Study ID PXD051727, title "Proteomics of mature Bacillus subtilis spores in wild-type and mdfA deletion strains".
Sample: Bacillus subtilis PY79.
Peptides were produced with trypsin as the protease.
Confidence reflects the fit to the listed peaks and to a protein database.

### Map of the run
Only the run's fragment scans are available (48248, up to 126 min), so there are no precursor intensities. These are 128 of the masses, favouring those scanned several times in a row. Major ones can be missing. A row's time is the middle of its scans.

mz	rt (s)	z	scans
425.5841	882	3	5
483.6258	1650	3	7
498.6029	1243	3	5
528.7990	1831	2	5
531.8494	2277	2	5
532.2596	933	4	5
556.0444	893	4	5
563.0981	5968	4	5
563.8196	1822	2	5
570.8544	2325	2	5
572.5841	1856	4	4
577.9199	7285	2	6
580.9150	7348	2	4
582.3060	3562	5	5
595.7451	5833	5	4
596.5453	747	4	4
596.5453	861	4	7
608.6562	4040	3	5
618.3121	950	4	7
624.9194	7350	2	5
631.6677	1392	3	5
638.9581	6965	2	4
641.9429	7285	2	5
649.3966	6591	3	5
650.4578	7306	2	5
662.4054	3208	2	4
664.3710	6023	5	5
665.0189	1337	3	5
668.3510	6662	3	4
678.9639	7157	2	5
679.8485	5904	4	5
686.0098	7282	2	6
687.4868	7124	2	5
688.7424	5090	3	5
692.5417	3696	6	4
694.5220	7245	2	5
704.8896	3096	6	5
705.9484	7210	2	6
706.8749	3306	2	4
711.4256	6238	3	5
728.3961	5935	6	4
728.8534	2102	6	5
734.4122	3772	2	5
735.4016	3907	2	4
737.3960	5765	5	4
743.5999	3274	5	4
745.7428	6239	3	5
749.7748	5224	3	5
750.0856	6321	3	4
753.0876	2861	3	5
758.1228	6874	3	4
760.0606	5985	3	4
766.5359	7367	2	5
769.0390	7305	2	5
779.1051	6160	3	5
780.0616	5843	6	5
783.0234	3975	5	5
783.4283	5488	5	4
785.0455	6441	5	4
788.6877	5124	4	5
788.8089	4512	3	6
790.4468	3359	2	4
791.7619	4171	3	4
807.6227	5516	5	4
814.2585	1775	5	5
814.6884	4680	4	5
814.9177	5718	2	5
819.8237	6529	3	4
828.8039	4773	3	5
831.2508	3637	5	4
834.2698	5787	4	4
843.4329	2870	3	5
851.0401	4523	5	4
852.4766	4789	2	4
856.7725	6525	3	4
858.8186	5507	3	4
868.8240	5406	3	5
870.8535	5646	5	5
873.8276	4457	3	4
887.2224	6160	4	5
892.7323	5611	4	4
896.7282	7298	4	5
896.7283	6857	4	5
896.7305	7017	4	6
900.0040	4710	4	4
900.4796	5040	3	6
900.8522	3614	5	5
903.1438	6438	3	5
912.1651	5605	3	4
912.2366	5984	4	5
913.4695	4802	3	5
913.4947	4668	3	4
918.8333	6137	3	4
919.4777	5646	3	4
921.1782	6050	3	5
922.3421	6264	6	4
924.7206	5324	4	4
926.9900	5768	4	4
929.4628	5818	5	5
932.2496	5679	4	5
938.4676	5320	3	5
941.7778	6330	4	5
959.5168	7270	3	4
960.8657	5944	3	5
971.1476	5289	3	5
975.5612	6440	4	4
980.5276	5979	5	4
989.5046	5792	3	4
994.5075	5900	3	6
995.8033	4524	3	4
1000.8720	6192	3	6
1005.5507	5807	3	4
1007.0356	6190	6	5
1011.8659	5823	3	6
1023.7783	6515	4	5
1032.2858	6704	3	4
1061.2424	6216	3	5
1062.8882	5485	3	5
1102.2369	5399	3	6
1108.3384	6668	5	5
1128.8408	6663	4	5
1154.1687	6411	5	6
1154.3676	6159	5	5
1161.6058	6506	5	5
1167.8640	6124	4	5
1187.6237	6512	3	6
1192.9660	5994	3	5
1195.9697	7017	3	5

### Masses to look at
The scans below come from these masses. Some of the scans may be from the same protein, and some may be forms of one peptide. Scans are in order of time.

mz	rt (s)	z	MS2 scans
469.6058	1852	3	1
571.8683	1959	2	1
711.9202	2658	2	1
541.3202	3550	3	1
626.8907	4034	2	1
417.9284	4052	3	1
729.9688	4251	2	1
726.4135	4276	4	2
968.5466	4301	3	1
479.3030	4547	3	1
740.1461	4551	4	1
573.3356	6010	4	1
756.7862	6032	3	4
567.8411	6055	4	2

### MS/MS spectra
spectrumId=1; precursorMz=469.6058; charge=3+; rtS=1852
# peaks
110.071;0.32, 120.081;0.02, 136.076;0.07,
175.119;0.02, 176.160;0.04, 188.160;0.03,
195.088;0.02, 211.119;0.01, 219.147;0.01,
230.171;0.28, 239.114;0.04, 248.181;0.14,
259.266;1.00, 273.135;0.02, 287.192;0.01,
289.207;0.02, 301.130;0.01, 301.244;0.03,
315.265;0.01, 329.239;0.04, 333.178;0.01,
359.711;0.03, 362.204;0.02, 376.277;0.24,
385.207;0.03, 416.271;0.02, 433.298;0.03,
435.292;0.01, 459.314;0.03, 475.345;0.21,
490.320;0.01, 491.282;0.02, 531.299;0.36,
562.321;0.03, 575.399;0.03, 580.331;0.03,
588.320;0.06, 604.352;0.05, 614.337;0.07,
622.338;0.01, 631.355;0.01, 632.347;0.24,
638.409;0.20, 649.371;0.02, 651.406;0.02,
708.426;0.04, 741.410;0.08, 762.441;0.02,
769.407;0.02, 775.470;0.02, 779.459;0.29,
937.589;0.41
Best hit: [TMT6plex]-VSDTHYVK[TMT6plex], probability 99%
From: Oligopeptide transport ATP-binding protein OppD (oppD, P24136)
Peak annotations: {"110.07": "imm(H)", "136.08": "imm(Y)", "230.17": "cleaved tag", "301.24": "a1", "329.24": "b1", "376.28": "y1", "385.21": "b5²⁺", "416.27": "b2", "475.35": "y2", "531.30": "b3", "604.35": "a4", "614.34": "b4-H2O", "632.35": "b4", "638.41": "y3", "741.41": "a5", "769.41": "b5", "775.47": "y4"}

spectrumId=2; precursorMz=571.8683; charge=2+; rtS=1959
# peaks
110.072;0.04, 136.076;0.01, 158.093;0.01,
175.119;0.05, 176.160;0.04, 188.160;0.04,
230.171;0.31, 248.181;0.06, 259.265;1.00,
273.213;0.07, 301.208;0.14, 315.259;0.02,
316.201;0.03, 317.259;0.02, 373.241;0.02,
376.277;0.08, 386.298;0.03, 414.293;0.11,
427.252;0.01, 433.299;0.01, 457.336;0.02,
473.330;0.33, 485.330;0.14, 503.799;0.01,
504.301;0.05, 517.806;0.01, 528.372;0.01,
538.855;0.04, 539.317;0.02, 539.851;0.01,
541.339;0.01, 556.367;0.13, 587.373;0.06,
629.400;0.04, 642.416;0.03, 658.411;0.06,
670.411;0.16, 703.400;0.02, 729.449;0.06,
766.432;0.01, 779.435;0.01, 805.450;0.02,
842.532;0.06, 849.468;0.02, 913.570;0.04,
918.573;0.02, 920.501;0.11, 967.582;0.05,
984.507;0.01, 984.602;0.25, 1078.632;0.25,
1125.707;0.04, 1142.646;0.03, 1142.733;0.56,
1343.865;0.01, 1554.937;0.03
Best hit: [TMT6plex]-ALAANPK[TMT6plex], probability 99%
From: Oligopeptide transport ATP-binding protein OppD (oppD, P24136)
Peak annotations: {"230.17": "cleaved tag", "273.21": "a1", "301.21": "b1", "376.28": "y1", "386.30": "a2", "414.29": "b2", "457.34": "a3", "473.33": "y2", "485.33": "b3", "528.37": "a4", "556.37": "b4", "587.37": "y3", "642.42": "a5", "658.41": "y4", "670.41": "b5", "729.45": "y5", "842.53": "y6", "1142.73": "parent"}

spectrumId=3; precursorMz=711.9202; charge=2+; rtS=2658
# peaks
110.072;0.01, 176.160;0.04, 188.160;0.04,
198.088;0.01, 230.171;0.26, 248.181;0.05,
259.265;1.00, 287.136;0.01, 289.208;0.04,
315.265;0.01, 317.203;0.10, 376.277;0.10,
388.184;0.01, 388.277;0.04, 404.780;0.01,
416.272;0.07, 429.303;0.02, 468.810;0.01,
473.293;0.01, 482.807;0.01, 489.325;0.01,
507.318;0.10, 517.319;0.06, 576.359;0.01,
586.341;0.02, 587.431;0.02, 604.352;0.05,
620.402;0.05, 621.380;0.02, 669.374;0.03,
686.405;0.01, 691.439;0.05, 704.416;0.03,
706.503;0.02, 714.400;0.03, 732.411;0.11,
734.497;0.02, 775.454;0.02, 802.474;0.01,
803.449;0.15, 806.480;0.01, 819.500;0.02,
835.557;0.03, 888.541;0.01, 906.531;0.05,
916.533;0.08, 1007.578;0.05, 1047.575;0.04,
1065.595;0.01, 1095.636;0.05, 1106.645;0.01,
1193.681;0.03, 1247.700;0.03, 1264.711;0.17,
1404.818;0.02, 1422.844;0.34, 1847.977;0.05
Best hit: [TMT6plex]-SVTSQAIMK[TMT6plex], probability 99%
From: Oligopeptide transport ATP-binding protein OppD (oppD, P24136)
Peak annotations: {"230.17": "cleaved tag", "287.14": "int SQA", "289.21": "a1", "317.20": "b1", "376.28": "y1", "388.18": "int TSQA", "388.28": "a2", "416.27": "b2", "489.33": "a3", "507.32": "y2", "517.32": "b3", "576.36": "a4", "586.34": "b4-H2O", "604.35": "b4", "620.40": "y3", "691.44": "y4", "704.42": "a5", "714.40": "b5-H2O", "732.41": "b5", "775.45": "a6", "802.47": "y5-NH3", "803.45": "b6", "819.50": "y5", "888.54": "a7", "906.53": "y6", "916.53": "b7", "1007.58": "y7", "1047.58": "b8", "1106.65": "y8", "1422.84": "parent"}

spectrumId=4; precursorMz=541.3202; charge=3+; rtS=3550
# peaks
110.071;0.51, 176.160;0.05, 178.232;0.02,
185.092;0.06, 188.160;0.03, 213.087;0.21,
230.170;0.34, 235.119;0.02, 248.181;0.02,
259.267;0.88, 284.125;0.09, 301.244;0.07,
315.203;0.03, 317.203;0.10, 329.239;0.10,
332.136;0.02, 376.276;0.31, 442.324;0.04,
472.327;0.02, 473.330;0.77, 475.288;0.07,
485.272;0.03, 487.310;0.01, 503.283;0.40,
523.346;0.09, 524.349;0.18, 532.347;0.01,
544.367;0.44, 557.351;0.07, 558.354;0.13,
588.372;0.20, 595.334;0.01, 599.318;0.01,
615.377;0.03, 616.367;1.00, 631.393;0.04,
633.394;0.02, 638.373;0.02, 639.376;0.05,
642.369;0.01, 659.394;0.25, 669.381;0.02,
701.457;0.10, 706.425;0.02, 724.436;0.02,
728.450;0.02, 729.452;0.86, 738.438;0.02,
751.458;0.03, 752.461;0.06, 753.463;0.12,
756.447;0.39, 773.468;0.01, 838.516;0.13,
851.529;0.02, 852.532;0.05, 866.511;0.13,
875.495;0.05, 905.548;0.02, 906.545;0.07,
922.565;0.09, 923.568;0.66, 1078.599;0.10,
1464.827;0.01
Best hit: [TMT6plex]-SWLLHPDAPK[TMT6plex], probability 99%
From: Oligopeptide transport ATP-binding protein OppD (oppD, P24136)
Peak annotations: {"110.07": "imm(H)", "185.09": "int PD-CO", "213.09": "int PD", "230.17": "cleaved tag", "235.12": "int HP", "284.13": "int PDA", "317.20": "b1", "376.28": "y1", "473.33": "y2", "475.29": "a2", "485.27": "b2-H2O", "503.28": "b2", "544.37": "y3", "588.37": "a3", "616.37": "b3", "642.37": "y4-NH3", "659.39": "y4", "701.46": "a4", "729.45": "b4", "738.44": "y5-H2O", "756.45": "y5", "838.52": "a5", "866.51": "b5", "875.50": "y6-H2O", "1078.60": "b7"}

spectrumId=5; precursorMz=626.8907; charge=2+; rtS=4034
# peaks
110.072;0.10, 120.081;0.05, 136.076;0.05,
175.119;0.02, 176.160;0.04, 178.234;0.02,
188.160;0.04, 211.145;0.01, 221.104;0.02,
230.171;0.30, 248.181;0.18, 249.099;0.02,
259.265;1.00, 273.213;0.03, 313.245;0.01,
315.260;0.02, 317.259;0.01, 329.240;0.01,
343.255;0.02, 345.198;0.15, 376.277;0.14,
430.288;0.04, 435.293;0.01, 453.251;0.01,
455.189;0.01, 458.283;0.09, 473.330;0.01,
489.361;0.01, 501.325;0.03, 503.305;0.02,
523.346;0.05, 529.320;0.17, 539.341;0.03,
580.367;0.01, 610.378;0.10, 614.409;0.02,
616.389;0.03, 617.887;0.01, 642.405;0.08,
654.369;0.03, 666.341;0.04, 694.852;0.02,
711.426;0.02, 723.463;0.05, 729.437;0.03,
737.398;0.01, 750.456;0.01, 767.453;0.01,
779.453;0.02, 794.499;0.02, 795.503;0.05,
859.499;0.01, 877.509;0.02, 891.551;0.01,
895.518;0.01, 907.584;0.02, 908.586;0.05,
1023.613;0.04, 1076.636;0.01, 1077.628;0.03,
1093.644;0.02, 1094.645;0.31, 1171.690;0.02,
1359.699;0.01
Best hit: [TMT6plex]-DLAISFK[TMT6plex] as its M+1 isotope, probability 99%
From: Oligopeptide transport ATP-binding protein OppD (oppD, P24136)
Peak annotations: {"120.08": "imm(F)", "230.17": "cleaved tag", "345.20": "b1", "376.28": "y1", "430.29": "a2", "458.28": "b2", "501.33": "a3", "523.35": "y2", "529.32": "b3", "610.38": "y3", "614.41": "a4", "642.41": "b4", "711.43": "b5-H2O", "723.46": "y4", "729.44": "b5", "794.50": "y5", "795.50": "y5 M+1", "907.58": "y6", "908.59": "y6 M+1"}

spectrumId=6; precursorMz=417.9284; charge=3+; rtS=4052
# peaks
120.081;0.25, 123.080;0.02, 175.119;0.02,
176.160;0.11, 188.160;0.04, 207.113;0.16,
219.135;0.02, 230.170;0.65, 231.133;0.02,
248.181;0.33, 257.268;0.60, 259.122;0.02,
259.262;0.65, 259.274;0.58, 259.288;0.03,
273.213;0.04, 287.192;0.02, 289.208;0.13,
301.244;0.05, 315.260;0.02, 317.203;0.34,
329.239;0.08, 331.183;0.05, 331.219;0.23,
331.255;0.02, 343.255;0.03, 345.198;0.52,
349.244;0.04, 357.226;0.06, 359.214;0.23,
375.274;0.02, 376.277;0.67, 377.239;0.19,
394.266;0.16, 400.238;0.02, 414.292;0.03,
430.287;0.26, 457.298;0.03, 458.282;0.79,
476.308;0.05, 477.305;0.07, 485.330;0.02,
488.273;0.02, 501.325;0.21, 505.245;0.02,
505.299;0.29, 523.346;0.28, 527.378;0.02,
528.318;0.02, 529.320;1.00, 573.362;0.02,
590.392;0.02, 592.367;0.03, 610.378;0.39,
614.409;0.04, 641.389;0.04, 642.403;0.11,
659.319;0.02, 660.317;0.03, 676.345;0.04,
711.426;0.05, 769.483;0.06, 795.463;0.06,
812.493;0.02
Best hit: [TMT6plex]-DLAISFK[TMT6plex], probability 99%
From: Oligopeptide transport ATP-binding protein OppD (oppD, P24136)
Peak annotations: {"120.08": "imm(F)", "230.17": "cleaved tag", "317.20": "a1", "345.20": "b1", "376.28": "y1", "430.29": "a2", "458.28": "b2", "501.33": "a3", "523.35": "y2", "529.32": "b3", "592.37": "y3-H2O", "610.38": "y3", "614.41": "a4", "642.40": "b4", "711.43": "b5-H2O"}

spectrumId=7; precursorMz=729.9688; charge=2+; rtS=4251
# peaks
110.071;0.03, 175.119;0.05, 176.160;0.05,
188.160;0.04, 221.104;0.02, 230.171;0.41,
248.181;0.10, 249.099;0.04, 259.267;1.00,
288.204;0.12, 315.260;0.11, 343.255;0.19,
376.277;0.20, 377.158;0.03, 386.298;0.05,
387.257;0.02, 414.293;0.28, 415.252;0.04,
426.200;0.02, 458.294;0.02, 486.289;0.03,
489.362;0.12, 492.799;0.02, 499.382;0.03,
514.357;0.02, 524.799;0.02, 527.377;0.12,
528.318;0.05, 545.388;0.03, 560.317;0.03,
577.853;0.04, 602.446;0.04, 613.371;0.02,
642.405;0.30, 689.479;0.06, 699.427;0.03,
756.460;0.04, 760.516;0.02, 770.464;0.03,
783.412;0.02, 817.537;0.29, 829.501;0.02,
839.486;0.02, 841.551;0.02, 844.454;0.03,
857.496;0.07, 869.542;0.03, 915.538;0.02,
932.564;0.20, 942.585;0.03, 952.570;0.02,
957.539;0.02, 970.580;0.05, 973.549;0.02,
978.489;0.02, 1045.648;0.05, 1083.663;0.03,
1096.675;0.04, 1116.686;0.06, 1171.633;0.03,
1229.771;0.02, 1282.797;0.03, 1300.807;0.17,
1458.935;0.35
Best hit: [TMT6plex]-LAIN[Deamidated]GASIIK[TMT6plex], probability 99%
From: Spore germination protein A3 (gerAC, P07870)
Peak annotations: {"230.17": "cleaved tag", "315.26": "a1", "343.26": "b1", "376.28": "y1", "386.30": "a2", "414.29": "b2", "489.36": "y2", "499.38": "a3", "527.38": "b3", "602.45": "y3", "642.41": "b4", "689.48": "y4", "699.43": "b5", "760.52": "y5", "770.46": "b6", "817.54": "y6", "829.50": "a7", "839.49": "b7-H2O", "857.50": "b7", "915.54": "y7-NH3", "932.56": "y7", "942.59": "a8", "952.57": "b8-H2O", "970.58": "b8", "1045.65": "y8", "1083.66": "b9", "1116.69": "y9", "1458.94": "parent"}

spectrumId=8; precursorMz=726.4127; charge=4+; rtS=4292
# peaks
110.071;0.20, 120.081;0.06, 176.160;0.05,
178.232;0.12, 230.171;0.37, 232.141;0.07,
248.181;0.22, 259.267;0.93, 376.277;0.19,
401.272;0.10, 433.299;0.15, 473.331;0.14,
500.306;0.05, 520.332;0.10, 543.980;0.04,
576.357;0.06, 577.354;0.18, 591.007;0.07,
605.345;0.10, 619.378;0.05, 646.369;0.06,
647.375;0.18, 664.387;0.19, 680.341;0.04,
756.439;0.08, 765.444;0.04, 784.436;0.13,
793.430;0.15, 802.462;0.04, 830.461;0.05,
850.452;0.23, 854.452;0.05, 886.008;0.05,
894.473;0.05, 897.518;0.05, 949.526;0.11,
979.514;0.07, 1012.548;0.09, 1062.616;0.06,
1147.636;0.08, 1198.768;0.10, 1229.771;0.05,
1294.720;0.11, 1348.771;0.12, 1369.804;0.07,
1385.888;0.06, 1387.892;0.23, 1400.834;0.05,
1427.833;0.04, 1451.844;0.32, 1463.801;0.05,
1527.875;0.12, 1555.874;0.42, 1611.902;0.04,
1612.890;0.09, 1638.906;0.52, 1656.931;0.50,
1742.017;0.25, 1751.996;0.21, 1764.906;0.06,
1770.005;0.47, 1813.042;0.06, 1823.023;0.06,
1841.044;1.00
Best hit: [TMT6plex]-GVNFHLDK[TMT6plex]GETLAIVGESGSGK[TMT6plex], probability 99%
From: Oligopeptide transport ATP-binding protein OppD (oppD, P24136)
Peak annotations: {"110.07": "imm(H)", "120.08": "imm(F)", "230.17": "cleaved tag", "376.28": "y1", "433.30": "y2", "500.31": "b3", "520.33": "y3", "577.35": "y4", "619.38": "a4", "647.38": "b4", "664.39": "y5", "756.44": "a5", "784.44": "b5", "793.43": "y6", "850.45": "y7", "897.52": "b6", "949.53": "y8", "1012.55": "b7", "1369.80": "b8", "1527.88": "a10", "1555.87": "b10", "1638.91": "b11-H2O", "1656.93": "b11", "1742.02": "a12", "1752.00": "b12-H2O", "1770.01": "b12", "1813.04": "a13", "1823.02": "b13-H2O", "1841.04": "b13"}

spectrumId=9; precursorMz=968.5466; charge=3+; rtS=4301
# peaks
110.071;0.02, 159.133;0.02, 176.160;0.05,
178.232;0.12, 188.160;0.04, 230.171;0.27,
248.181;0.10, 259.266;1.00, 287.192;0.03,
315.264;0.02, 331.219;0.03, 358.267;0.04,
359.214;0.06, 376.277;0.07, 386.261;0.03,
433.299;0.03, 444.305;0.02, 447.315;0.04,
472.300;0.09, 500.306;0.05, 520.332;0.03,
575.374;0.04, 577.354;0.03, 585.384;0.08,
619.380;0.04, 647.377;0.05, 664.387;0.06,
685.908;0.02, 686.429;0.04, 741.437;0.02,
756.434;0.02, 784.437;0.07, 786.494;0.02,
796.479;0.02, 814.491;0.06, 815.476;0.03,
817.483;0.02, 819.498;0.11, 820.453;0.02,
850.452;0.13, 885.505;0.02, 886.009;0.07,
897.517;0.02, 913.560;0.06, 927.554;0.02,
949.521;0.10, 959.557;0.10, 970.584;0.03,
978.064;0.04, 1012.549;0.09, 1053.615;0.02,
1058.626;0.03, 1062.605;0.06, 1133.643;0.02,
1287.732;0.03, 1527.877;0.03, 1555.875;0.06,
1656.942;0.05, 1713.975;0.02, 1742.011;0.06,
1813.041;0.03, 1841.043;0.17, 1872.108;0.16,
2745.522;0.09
Best hit: [TMT6plex]-GVNFHLDK[TMT6plex]GETLAIVGESGSGK[TMT6plex] as its M+1 isotope, probability 99%
From: Oligopeptide transport ATP-binding protein OppD (oppD, P24136)
Peak annotations: {"110.07": "imm(H)", "230.17": "cleaved tag", "287.19": "b1", "358.27": "a2", "376.28": "y1", "386.26": "b2", "433.30": "y2", "500.31": "b3", "520.33": "y3", "577.35": "y4", "619.38": "a4", "647.38": "b4", "664.39": "y5", "784.44": "b5", "820.45": "b11-NH3²⁺", "850.45": "y7", "885.51": "b12²⁺", "886.01": "b12²⁺ M+1", "897.52": "b6", "949.52": "y8", "1012.55": "b7", "1062.61": "y9", "1133.64": "y10", "1527.88": "a10", "1555.88": "b10", "1813.04": "a13", "1841.04": "b13"}

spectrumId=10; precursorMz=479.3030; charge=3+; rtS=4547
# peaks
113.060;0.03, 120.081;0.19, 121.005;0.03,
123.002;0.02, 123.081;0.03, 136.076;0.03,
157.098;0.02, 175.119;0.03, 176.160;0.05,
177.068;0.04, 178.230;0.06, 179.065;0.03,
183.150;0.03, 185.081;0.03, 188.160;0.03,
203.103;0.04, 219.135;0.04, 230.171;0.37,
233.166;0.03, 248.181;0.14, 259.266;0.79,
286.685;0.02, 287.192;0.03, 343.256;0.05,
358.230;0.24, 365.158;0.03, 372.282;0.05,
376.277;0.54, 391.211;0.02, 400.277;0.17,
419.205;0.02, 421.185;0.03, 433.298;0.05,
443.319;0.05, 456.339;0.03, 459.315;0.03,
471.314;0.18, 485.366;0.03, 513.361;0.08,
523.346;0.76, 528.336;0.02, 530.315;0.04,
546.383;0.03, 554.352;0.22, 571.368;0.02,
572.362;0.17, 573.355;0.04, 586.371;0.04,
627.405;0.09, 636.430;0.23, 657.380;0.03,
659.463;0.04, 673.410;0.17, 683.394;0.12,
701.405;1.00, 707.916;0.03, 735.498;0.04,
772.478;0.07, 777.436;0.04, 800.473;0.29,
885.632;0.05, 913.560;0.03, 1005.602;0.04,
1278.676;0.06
Best hit: [TMT6plex]-QITEVLFK[TMT6plex], probability 99%
From: Oligopeptide transport ATP-binding protein OppD (oppD, P24136)
Peak annotations: {"120.08": "imm(F)", "230.17": "cleaved tag", "358.23": "b1", "376.28": "y1", "443.32": "a2", "471.31": "b2", "523.35": "y2", "554.35": "b3-H2O", "572.36": "b3", "636.43": "y3", "673.41": "a4", "683.39": "b4-H2O", "701.41": "b4", "735.50": "y4", "772.48": "a5", "800.47": "b5", "913.56": "b6"}

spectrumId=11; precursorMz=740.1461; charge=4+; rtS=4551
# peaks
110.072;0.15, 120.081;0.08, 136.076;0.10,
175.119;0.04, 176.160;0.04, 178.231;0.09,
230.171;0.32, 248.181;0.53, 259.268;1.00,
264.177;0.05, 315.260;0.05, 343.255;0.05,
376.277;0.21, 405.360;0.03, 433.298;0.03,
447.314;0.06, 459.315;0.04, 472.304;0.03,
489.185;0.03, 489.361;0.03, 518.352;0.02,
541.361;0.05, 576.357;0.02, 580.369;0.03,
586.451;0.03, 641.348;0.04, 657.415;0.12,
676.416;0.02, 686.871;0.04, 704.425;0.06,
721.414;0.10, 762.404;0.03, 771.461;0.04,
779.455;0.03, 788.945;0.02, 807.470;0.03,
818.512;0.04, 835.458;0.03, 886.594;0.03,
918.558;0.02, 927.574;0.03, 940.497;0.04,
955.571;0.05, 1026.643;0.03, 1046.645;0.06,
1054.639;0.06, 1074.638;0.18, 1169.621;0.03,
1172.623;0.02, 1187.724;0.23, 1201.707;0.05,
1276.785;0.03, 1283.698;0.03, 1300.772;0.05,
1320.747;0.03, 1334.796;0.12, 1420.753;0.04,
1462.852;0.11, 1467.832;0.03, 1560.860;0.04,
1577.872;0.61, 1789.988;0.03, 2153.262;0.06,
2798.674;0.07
Best hit: [TMT6plex]-GK[TMT6plex]EIGMIFQDPM[Oxidation]TSLNPTM[Oxidation]K[TMT6plex], probability 90%
From: Oligopeptide transport ATP-binding protein OppD (oppD, P24136)
Peak annotations: {"120.08": "imm(F)", "230.17": "cleaved tag", "376.28": "y1", "459.32": "y2-CH4SO", "472.30": "b5²⁺", "657.42": "y4-CH4SO", "721.41": "y4", "771.46": "y5-CH4SO", "835.46": "y5", "1046.65": "a6", "1074.64": "b6", "1187.72": "b7", "1334.80": "b8", "1462.85": "b9", "1560.86": "b10-NH3", "1577.87": "b10"}

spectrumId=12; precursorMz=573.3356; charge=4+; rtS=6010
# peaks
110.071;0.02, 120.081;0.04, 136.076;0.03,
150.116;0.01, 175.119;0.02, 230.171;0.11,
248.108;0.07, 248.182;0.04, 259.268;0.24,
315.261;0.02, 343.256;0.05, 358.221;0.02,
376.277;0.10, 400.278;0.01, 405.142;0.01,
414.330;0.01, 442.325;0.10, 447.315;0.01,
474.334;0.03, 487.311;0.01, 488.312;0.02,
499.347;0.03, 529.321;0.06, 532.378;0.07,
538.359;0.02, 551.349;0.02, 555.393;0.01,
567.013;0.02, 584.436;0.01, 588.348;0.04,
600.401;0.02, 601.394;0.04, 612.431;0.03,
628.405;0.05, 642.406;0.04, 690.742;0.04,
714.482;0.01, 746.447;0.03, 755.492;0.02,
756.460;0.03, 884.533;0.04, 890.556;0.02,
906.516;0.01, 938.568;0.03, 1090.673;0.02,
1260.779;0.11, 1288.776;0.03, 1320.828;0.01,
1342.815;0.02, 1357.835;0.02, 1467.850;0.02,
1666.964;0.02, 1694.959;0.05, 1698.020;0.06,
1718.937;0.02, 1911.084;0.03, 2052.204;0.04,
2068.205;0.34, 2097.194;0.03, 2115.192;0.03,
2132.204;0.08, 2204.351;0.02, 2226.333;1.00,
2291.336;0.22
Best hit: [TMT6plex]-AVELLELVGIPM[Oxidation]PEK[TMT6plex]R plus a sodium ion in place of a proton (+21.982 Da), site not determined, probability 40%
From: Oligopeptide transport ATP-binding protein OppD (oppD, P24136), if the peptide is right
Peak annotations: {"175.12": "y1", "230.17": "cleaved tag", "400.28": "b2", "529.32": "b3", "532.38": "y2", "642.41": "b4", "755.49": "b5", "906.52": "b6", "938.57": "y6-CH4SO", "1260.78": "a10", "1288.78": "b10", "1320.83": "y10-CH4SO", "1694.96": "b14-CH4SO", "1698.02": "y13-CH4SO"}

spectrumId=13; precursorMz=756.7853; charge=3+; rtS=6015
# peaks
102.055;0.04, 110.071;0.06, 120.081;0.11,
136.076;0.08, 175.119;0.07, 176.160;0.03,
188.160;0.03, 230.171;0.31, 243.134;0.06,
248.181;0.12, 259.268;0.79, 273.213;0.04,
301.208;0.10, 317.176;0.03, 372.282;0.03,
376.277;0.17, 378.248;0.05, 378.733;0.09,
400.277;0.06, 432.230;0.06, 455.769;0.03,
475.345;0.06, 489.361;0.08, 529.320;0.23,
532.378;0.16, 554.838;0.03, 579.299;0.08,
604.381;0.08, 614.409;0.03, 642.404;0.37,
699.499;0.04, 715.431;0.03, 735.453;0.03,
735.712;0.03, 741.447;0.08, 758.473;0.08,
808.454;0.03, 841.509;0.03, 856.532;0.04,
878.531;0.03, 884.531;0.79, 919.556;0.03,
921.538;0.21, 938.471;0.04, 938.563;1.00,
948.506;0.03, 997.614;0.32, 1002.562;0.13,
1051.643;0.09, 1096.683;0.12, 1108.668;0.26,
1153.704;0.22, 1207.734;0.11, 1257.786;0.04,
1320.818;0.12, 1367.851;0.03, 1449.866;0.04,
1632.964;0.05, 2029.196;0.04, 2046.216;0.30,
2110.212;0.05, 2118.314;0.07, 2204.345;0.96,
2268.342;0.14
Best hit: [TMT6plex]-AVELLELVGIPM[Oxidation]PEK[TMT6plex]R, probability 99%
From: Oligopeptide transport ATP-binding protein OppD (oppD, P24136)
Peak annotations: {"102.06": "imm(E)", "175.12": "y1", "230.17": "cleaved tag", "273.21": "a1", "301.21": "b1", "372.28": "a2", "400.28": "b2", "529.32": "b3", "532.38": "y2", "614.41": "a4", "642.40": "b4", "735.45": "parent-CH4SO³⁺", "741.45": "y4-NH3", "758.47": "y4", "841.51": "y5-CH4SO", "856.53": "a6", "884.53": "b6", "938.56": "y6-CH4SO", "997.61": "b7", "1002.56": "y6", "1051.64": "y7-CH4SO", "1096.68": "b8", "1108.67": "y8-CH4SO", "1153.70": "b9", "1207.73": "y9-CH4SO", "1320.82": "y10-CH4SO", "1449.87": "y11-CH4SO", "2268.34": "parent"}

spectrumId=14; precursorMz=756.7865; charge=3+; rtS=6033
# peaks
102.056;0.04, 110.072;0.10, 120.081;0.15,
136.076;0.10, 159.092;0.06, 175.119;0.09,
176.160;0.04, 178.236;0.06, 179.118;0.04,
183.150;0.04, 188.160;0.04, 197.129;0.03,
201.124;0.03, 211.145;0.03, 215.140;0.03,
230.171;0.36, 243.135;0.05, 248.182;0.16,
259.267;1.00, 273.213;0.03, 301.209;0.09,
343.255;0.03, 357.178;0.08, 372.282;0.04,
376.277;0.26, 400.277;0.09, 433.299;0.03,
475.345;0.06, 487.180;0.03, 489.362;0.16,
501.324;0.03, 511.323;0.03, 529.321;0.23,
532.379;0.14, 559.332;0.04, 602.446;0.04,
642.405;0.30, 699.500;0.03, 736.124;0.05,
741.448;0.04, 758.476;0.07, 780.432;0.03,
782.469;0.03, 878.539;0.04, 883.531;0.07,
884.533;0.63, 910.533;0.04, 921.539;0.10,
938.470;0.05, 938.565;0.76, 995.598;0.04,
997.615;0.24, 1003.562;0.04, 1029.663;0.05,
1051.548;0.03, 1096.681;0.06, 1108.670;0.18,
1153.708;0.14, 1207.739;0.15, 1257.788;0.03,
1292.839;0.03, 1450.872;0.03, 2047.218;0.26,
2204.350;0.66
The same precursor as scan 13 and at about the same time. Shared peaks include that scan's b4, b6, b7, b8, b9, y1, y2 and y4.
Best hit: [TMT6plex]-AVELLELVGIPM[Oxidation]PEK[TMT6plex]R, probability 99%
From: Oligopeptide transport ATP-binding protein OppD (oppD, P24136)
Peak annotations: {"102.06": "imm(E)", "175.12": "y1", "230.17": "cleaved tag", "273.21": "a1", "301.21": "b1", "372.28": "a2", "400.28": "b2", "501.32": "a3", "529.32": "b3", "532.38": "y2", "642.41": "b4", "741.45": "y4-NH3", "758.48": "y4", "884.53": "b6", "938.57": "y6-CH4SO", "997.62": "b7", "1096.68": "b8", "1108.67": "y8-CH4SO", "1153.71": "b9", "1207.74": "y9-CH4SO"}

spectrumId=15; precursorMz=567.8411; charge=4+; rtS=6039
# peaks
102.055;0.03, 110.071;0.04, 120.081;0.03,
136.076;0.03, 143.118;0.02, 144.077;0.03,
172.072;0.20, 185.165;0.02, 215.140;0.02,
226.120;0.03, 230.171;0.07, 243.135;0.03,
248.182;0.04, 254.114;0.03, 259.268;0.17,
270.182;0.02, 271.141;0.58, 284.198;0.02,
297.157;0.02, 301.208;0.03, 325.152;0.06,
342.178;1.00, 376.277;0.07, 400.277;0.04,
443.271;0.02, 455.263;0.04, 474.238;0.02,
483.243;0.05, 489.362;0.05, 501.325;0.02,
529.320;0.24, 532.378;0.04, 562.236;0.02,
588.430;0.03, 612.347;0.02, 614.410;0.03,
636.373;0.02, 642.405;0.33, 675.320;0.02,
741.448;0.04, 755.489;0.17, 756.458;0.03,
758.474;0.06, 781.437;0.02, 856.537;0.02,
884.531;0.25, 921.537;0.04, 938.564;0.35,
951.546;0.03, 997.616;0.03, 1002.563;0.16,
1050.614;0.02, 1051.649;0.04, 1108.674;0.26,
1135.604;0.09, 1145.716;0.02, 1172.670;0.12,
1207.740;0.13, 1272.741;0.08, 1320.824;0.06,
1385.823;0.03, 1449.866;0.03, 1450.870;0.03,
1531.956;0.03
The same neutral mass as scan 13, at another charge and at about the same time. Recurring here: scan 13's b2, b3, b4, b6, b7, y2, y4 and y6.
Best hit: [TMT6plex]-AVELLELVGIPM[Oxidation]PEK[TMT6plex]R, probability 99%
From: Oligopeptide transport ATP-binding protein OppD (oppD, P24136)
Peak annotations: {"102.06": "imm(E)", "230.17": "cleaved tag", "270.18": "int LVG", "301.21": "b1", "400.28": "b2", "501.33": "a3", "529.32": "b3", "532.38": "y2", "614.41": "a4", "636.37": "y9²⁺", "642.41": "b4", "741.45": "y4-NH3", "755.49": "b5", "758.47": "y4", "856.54": "a6", "884.53": "b6", "938.56": "y6-CH4SO", "997.62": "b7", "1002.56": "y6", "1051.65": "y7-CH4SO", "1108.67": "y8-CH4SO", "1172.67": "y8", "1207.74": "y9-CH4SO", "1320.82": "y10-CH4SO", "1449.87": "y11-CH4SO", "1450.87": "y11-CH4SO M+1"}

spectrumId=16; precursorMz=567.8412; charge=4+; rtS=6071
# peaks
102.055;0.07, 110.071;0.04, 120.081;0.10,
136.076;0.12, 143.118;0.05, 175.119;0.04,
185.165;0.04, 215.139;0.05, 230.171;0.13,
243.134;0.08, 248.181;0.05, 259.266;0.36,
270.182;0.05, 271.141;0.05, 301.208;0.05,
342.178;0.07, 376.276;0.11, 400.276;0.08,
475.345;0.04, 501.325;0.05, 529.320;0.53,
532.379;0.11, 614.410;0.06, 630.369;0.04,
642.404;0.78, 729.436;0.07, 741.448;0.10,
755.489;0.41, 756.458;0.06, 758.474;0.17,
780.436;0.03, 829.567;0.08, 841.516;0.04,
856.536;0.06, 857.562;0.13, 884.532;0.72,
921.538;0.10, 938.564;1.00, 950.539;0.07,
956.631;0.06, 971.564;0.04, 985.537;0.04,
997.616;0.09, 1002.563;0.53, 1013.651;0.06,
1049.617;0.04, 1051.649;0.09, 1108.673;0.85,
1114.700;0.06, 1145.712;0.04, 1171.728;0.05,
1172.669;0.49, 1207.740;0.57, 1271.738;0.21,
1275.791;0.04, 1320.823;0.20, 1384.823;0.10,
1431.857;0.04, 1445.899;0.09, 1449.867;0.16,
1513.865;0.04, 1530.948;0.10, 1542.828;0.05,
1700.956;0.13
Same precursor as scan 15. The peaks in common include that scan's b4, b5, b6, b7, y2, y4, y6 and y8.
Best hit: [TMT6plex]-AVELLELVGIPM[Oxidation]PEK[TMT6plex]R, probability 99%
From: Oligopeptide transport ATP-binding protein OppD (oppD, P24136)
Peak annotations: {"102.06": "imm(E)", "175.12": "y1", "215.14": "int EL-CO", "230.17": "cleaved tag", "243.13": "int EL", "270.18": "int LVG", "301.21": "b1", "400.28": "b2", "501.33": "a3", "529.32": "b3", "532.38": "y2", "614.41": "a4", "642.40": "b4", "741.45": "y4-NH3", "755.49": "b5", "758.47": "y4", "841.52": "y5-CH4SO", "856.54": "a6", "884.53": "b6", "938.56": "y6-CH4SO", "985.54": "y6-NH3", "997.62": "b7", "1002.56": "y6", "1051.65": "y7-CH4SO", "1108.67": "y8-CH4SO", "1172.67": "y8", "1207.74": "y9-CH4SO", "1271.74": "y9", "1320.82": "y10-CH4SO", "1384.82": "y10", "1449.87": "y11-CH4SO", "1513.87": "y11"}

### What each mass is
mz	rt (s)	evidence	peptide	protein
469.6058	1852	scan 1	[TMT6plex]-VSDTHYVK[TMT6plex]	oppD
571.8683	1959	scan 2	[TMT6plex]-ALAANPK[TMT6plex]	oppD
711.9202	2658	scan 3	[TMT6plex]-SVTSQAIMK[TMT6plex]	oppD
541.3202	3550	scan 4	[TMT6plex]-SWLLHPDAPK[TMT6plex]	oppD
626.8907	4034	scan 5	[TMT6plex]-DLAISFK[TMT6plex] as its M+1 isotope	oppD
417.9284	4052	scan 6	[TMT6plex]-DLAISFK[TMT6plex]	oppD
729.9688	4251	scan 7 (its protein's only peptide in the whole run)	[TMT6plex]-LAIN[Deamidated]GASIIK[TMT6plex]	gerAC (rests on one peptide)
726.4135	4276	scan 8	[TMT6plex]-GVNFHLDK[TMT6plex]GETLAIVGESGSGK[TMT6plex]	oppD
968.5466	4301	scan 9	[TMT6plex]-GVNFHLDK[TMT6plex]GETLAIVGESGSGK[TMT6plex] as its M+1 isotope	oppD
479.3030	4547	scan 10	[TMT6plex]-QITEVLFK[TMT6plex]	oppD
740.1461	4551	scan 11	[TMT6plex]-GK[TMT6plex]EIGMIFQDPM[Oxidation]TSLNPTM[Oxidation]K[TMT6plex]	oppD
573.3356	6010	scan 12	[TMT6plex]-AVELLELVGIPM[Oxidation]PEK[TMT6plex]R, carrying a sodium ion in place of a proton (+21.982 Da) at an undetermined site (only a guess)	oppD, if the peptide is right
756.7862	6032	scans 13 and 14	[TMT6plex]-AVELLELVGIPM[Oxidation]PEK[TMT6plex]R	oppD
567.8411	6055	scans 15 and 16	[TMT6plex]-AVELLELVGIPM[Oxidation]PEK[TMT6plex]R	oppD

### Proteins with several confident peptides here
- Scans 1, 2, 3, 4, 5, 6, 8, 9, 10, 11, 13, 14, 15 and 16: 9 peptides of Oligopeptide transport ATP-binding protein OppD (oppD, P24136). These scans cover residues 12-18, 29-59, 93-112, 116-123, 136-151, 172-178 and 313-330 of its 358 residues. Scan 12 may belong here too.